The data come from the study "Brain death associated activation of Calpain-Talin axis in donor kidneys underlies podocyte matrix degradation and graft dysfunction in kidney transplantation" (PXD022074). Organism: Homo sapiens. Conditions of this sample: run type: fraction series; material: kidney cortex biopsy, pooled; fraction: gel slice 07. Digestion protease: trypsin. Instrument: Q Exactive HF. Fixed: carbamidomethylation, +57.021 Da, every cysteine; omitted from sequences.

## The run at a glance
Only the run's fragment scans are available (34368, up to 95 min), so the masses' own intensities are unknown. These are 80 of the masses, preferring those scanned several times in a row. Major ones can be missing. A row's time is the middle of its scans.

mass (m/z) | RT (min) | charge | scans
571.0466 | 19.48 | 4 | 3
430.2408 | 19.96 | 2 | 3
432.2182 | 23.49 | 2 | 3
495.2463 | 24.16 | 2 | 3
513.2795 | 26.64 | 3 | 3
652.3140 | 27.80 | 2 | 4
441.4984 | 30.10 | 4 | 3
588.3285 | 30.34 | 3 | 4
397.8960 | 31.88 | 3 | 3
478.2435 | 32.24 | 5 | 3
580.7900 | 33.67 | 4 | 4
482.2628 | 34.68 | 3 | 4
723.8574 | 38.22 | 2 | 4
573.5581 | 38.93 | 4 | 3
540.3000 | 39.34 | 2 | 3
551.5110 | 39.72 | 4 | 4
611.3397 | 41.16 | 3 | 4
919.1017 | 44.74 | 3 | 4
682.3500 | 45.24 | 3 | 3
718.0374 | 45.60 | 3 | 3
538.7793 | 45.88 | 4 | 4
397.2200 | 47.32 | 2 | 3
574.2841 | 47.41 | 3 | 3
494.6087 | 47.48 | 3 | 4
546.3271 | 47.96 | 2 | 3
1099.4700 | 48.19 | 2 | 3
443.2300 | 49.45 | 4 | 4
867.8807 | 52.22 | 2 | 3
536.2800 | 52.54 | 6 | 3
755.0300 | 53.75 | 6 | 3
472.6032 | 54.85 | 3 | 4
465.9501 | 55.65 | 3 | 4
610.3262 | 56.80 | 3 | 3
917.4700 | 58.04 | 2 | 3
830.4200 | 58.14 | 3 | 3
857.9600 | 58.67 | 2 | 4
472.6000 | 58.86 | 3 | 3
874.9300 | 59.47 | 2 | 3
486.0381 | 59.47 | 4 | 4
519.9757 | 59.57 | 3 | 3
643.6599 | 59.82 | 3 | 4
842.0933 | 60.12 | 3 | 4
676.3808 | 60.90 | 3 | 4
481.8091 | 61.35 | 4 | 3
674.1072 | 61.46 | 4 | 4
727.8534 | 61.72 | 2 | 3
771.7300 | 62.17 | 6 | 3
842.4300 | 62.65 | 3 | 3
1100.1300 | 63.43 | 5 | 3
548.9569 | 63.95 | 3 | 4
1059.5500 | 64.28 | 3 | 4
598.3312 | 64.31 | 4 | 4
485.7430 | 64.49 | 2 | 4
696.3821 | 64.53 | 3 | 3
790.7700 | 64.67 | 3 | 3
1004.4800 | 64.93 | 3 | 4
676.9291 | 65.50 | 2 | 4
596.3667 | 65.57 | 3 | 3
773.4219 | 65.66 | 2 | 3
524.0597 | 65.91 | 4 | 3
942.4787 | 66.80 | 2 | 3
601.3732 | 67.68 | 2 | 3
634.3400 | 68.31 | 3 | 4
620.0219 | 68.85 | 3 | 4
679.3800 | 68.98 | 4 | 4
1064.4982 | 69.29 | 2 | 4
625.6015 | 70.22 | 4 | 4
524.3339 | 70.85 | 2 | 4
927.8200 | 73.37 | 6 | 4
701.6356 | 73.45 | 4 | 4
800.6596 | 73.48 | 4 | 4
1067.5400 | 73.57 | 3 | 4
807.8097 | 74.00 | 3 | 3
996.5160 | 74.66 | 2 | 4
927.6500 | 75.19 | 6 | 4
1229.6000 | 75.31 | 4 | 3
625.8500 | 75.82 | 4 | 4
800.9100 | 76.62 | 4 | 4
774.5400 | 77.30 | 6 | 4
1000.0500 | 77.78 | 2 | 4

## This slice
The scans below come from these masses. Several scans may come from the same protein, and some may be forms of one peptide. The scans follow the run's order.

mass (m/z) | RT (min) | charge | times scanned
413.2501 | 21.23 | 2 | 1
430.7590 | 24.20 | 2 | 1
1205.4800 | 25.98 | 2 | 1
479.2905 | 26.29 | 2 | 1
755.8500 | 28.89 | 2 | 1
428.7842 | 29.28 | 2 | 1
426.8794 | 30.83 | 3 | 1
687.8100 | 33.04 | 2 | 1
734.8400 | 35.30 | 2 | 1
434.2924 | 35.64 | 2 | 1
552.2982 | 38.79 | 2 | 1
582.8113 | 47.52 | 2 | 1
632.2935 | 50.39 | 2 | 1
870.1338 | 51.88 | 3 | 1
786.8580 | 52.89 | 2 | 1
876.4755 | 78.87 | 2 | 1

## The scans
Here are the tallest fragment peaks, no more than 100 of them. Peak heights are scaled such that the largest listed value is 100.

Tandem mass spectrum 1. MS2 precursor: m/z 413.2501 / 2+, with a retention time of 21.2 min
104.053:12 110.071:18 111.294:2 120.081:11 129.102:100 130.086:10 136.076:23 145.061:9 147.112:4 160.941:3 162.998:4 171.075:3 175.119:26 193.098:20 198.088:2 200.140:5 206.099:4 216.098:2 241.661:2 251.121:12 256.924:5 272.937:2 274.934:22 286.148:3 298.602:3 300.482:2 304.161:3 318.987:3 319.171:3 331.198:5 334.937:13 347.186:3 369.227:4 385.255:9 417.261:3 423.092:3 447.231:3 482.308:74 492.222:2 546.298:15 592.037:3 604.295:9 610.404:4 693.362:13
Call: SGAKPPLR [0.98]
Ion assignments: y1 = 175.119; y3 = 385.255; y4 = 482.308; y4²⁺ = 241.661; y5 = 610.404; b2 = 145.061; b3 = 216.098; b3-H2O = 198.088

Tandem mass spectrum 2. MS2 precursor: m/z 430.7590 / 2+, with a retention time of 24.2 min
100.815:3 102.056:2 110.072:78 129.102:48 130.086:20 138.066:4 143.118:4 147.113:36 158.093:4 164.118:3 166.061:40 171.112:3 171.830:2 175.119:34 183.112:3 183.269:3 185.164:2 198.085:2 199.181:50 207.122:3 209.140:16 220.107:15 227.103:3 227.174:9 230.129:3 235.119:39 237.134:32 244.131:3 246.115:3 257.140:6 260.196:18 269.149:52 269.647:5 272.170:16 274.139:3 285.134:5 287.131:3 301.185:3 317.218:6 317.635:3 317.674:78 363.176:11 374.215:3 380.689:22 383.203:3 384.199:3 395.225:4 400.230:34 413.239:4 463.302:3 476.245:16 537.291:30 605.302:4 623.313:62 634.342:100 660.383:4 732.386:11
Call: LLPHQPR [0.99]
Ion assignments: y1 = 175.119; y2 = 272.170; y3 = 400.230; y4 = 537.291; y4²⁺ = 269.149; y5 = 634.342; y5²⁺ = 317.674; y6²⁺ = 374.215; b2 = 227.174; y1-NH3 = 158.093; y3-NH3 = 383.203; a2 = 199.181; int(PH-CO) = 207.122; int(PH) = 235.119; int(PHQ) = 363.176; imm H = 110.072

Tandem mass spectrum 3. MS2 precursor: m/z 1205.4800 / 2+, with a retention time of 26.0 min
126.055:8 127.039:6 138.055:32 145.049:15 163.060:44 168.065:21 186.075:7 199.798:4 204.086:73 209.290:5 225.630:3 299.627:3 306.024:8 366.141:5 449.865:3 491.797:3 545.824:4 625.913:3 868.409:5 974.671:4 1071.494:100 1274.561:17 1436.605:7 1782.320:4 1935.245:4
Call: no peptide assigned

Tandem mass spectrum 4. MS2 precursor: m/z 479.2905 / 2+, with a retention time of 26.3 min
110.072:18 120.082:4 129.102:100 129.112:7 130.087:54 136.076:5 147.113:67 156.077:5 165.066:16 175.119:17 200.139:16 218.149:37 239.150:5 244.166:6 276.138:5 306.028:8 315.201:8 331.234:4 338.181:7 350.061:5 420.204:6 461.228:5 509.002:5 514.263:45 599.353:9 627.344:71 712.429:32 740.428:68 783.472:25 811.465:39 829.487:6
Call: VREEILAK [0.75]; else none of these [0.25]
Ion assignments: y1 = 147.113; y2 = 218.149; y3 = 331.234; b4 = 514.263; b5 = 627.344; b6 = 740.428; b7 = 811.465; y1-H2O = 129.102; y1-NH3 = 130.087; y2-H2O = 200.139; b2-NH3 = 239.150; a5 = 599.353; a6 = 712.429; a7 = 783.472; imm R = 129.112

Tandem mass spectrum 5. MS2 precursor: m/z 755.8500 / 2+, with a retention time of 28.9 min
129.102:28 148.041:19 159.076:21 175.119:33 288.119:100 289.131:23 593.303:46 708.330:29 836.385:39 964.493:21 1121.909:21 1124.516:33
Call: SAEVCKQDSPFSR [0.99]
Ion assignments: y1 = 175.119; y5 = 593.303; y6 = 708.330; y7 = 836.385; y9 = 1124.516; b2 = 159.076; b3 = 288.119; int(CK) = 289.131

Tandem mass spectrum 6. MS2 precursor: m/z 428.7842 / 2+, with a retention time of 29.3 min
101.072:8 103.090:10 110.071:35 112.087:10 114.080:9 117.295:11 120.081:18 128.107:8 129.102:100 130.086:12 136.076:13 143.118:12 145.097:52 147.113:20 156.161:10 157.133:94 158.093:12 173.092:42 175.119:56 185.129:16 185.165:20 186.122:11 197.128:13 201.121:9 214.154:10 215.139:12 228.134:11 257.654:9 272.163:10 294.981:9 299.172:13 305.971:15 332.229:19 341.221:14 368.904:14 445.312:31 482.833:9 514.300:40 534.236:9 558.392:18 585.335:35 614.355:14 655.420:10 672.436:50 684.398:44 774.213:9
Call: ALNLIGKK [0.99]
Ion assignments: y1 = 147.113; y3 = 332.229; y4 = 445.312; y5 = 558.392; y6 = 672.436; b2 = 185.129; b3 = 299.172; y1-H2O = 129.102; y1-NH3 = 130.086; y6-NH3 = 655.420; a2 = 157.133; int(LNL) = 341.221

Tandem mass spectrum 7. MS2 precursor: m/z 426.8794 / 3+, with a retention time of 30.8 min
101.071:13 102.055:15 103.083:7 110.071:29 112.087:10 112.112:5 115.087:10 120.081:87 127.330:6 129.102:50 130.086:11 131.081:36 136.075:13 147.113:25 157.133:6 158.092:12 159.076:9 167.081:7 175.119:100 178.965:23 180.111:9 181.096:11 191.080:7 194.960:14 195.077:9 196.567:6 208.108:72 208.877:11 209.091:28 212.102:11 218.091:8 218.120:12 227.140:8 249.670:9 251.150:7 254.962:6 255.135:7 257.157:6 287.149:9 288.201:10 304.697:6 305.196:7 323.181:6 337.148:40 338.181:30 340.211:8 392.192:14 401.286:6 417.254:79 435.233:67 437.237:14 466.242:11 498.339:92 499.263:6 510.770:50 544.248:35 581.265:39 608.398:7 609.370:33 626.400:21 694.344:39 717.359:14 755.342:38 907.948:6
Call: EEFRPNAPYR [0.99]
Ion assignments: y1 = 175.119; y2 = 338.181; y3 = 435.233; y3²⁺ = 218.120; y6 = 717.359; y7²⁺ = 437.237; y8²⁺ = 510.770; y1-NH3 = 158.092; b4-H2O = 544.248; b6-H2O = 755.342; a1 = 102.055; imm R-NH3 = 112.087; imm F = 120.081; imm Y = 136.075

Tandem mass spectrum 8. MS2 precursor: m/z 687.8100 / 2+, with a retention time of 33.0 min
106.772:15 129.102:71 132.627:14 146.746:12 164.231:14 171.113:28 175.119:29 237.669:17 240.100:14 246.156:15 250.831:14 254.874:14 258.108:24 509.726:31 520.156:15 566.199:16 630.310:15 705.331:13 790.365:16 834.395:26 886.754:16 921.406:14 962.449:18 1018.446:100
Call: QEVPMCTGPEAR [0.99]
Ion assignments: y1 = 175.119; y2 = 246.156; y9 = 1018.446; y9²⁺ = 509.726; b2 = 258.108; b2-H2O = 240.100

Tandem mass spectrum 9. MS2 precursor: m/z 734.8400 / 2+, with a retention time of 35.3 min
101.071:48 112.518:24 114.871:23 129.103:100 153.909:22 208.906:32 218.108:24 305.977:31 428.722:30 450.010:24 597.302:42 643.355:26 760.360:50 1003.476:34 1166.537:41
Call: SSQYDKYFTSSR [0.90]
Ion assignments: y5 = 597.302; y6 = 760.360; y8 = 1003.476; y9 = 1166.537; imm Q = 101.071

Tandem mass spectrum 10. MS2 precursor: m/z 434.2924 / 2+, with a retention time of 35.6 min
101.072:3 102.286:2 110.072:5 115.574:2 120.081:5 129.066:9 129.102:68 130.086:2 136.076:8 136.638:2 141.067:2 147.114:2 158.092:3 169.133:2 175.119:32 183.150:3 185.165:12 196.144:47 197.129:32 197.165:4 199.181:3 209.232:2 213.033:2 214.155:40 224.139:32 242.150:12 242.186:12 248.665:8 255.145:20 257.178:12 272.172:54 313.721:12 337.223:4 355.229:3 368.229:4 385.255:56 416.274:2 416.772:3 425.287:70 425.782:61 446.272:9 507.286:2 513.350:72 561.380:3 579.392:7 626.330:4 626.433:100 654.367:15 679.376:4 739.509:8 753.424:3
Call: QLLKLPR [0.99]
Ion assignments: y1 = 175.119; y2 = 272.172; y3 = 385.255; y4 = 513.350; y4²⁺ = 257.178; y5 = 626.433; y5²⁺ = 313.721; b2 = 242.150; y1-NH3 = 158.092; y2-NH3 = 255.145; y3-NH3 = 368.229; y4-NH3²⁺ = 248.665; b2-H2O = 224.139; b3-H2O = 337.223; b5-NH3 = 579.392; a1 = 101.072; a2 = 214.155; prec-H2O²⁺ = 425.287; prec-NH3²⁺ = 425.782; int(LK) = 242.186

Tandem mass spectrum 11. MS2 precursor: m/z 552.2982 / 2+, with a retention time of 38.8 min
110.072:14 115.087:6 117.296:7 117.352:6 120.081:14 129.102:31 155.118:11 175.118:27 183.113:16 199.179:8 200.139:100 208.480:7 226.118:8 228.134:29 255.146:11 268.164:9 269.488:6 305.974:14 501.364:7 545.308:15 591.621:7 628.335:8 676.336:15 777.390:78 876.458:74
Call: NLVTMTTAPR [0.99]
Ion assignments: y1 = 175.118; y5 = 545.308; y6 = 676.336; y7 = 777.390; y8 = 876.458; b2 = 228.134; y2-NH3 = 255.146; a2 = 200.139

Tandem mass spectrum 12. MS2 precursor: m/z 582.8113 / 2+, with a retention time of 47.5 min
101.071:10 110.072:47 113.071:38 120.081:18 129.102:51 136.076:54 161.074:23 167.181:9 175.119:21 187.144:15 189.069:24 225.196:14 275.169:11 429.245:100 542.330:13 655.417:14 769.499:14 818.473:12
Call: GMASYLLPGQK [0.90]
Ion assignments: y2 = 275.169; y4 = 429.245; y5 = 542.330; y6 = 655.417; y7 = 818.473; b2 = 189.069; y1-H2O = 129.102; a2 = 161.074; imm Q = 101.071; imm Y = 136.076

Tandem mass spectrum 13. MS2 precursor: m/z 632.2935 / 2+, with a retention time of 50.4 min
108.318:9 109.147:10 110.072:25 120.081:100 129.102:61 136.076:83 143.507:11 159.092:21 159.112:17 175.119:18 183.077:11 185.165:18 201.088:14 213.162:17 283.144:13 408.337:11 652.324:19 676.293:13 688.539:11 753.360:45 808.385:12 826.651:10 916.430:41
Call: EAFYTWQYR [0.99]
Ion assignments: y1 = 175.119; y4 = 652.324; y5 = 753.360; y6 = 916.430; b2 = 201.088; b2-H2O = 183.077; imm F = 120.081; imm Y = 136.076; imm W = 159.092

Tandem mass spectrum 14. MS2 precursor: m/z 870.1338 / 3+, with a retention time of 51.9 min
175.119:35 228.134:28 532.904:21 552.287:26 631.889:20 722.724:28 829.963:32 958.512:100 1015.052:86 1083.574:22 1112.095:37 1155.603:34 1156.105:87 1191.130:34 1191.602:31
Call: GAVASGHLQESATSVQTALLNRLER [0.90]
Ion assignments: y1 = 175.119; y15²⁺ = 829.963; y17²⁺ = 958.512; y18²⁺ = 1015.052; y19²⁺ = 1083.574; y20²⁺ = 1112.095; y21²⁺ = 1155.603; y22²⁺ = 1191.130; b3 = 228.134; y21²⁺ 13C = 1156.105

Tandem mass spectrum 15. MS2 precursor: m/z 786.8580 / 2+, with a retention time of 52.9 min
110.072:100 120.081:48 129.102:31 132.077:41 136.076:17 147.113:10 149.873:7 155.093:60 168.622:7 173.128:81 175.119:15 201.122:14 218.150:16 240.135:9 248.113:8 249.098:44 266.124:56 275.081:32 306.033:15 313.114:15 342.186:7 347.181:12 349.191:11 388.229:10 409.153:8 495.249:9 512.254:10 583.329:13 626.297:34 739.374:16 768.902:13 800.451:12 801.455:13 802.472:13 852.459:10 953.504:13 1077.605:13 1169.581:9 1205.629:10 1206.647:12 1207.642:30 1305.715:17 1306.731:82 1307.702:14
Call: NCETDTLINYMAK [0.99]
Ion assignments: y1 = 147.113; y2 = 218.150; y3 = 349.191; y4 = 512.254; y5 = 626.297; y6 = 739.374; y7 = 852.459; y8 = 953.504; y10 = 1169.581; b2 = 275.081; y1-H2O = 129.102; y2-NH3 = 201.122; imm Y = 136.076

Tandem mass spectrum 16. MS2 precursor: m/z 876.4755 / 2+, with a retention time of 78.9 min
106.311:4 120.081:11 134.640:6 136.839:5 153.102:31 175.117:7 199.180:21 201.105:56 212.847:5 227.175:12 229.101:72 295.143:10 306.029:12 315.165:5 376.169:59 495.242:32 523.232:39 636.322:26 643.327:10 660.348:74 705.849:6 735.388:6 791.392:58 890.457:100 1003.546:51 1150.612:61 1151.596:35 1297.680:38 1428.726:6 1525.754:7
Call: ILPMFFIVMPGMISR [0.99]
Ion assignments: y1 = 175.117; y6 = 660.348; y7 = 791.392; y8 = 890.457; y9 = 1003.546; y10 = 1150.612; y11 = 1297.680; y12 = 1428.726; y13 = 1525.754; b2 = 227.175; y6-NH3 = 643.327; y12-H2O²⁺ = 705.849; a2 = 199.180; int(PM-CO) = 201.105; int(PM) = 229.101; int(FF) = 295.143; int(PMF) = 376.169; int(PMFFI) = 636.322; int(PMFFIV) = 735.388; imm F = 120.081

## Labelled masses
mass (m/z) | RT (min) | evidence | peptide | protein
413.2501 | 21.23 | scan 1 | SGAKPPLR | EDEM3
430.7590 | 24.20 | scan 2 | LLPHQPR | PDZK1 (or a close relative)
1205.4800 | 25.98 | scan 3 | no label | -
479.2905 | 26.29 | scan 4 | VREEILAK (uncertain) | -
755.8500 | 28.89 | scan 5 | SAEVCKQDSPFSR | AKAP1
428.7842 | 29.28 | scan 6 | ALNLIGKK | AKAP1
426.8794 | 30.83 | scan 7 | EEFRPNAPYR | ABAT
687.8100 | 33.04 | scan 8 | QEVPMCTGPEAR | FAM120B
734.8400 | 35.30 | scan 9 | SSQYDKYFTSSR | TBC1D2B
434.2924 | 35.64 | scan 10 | QLLKLPR | NAT8
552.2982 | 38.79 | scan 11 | NLVTMTTAPR | AOC3
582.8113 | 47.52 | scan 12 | GMASYLLPGQK | FAM120B
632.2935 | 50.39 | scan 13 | EAFYTWQYR | WDR35
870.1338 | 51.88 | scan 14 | GAVASGHLQESATSVQTALLNRLER | AFTPH
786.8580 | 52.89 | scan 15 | NCETDTLINYMAK | SEC24C
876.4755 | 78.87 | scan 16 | ILPMFFIVMPGMISR | SLC5A9

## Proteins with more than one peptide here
- Scans 5 and 6: 2 peptides of A-kinase anchor protein 1, mitochondrial (AKAP1, Q92667). These scans cover residues 161-173 and 667-674 of its 903 residues.
- Scans 8 and 12: 2 peptides of Constitutive coactivator of peroxisome proliferator-activated receptor gamma (FAM120B, Q96EK7). These scans cover residues 300-310 and 411-422 of its 910 residues.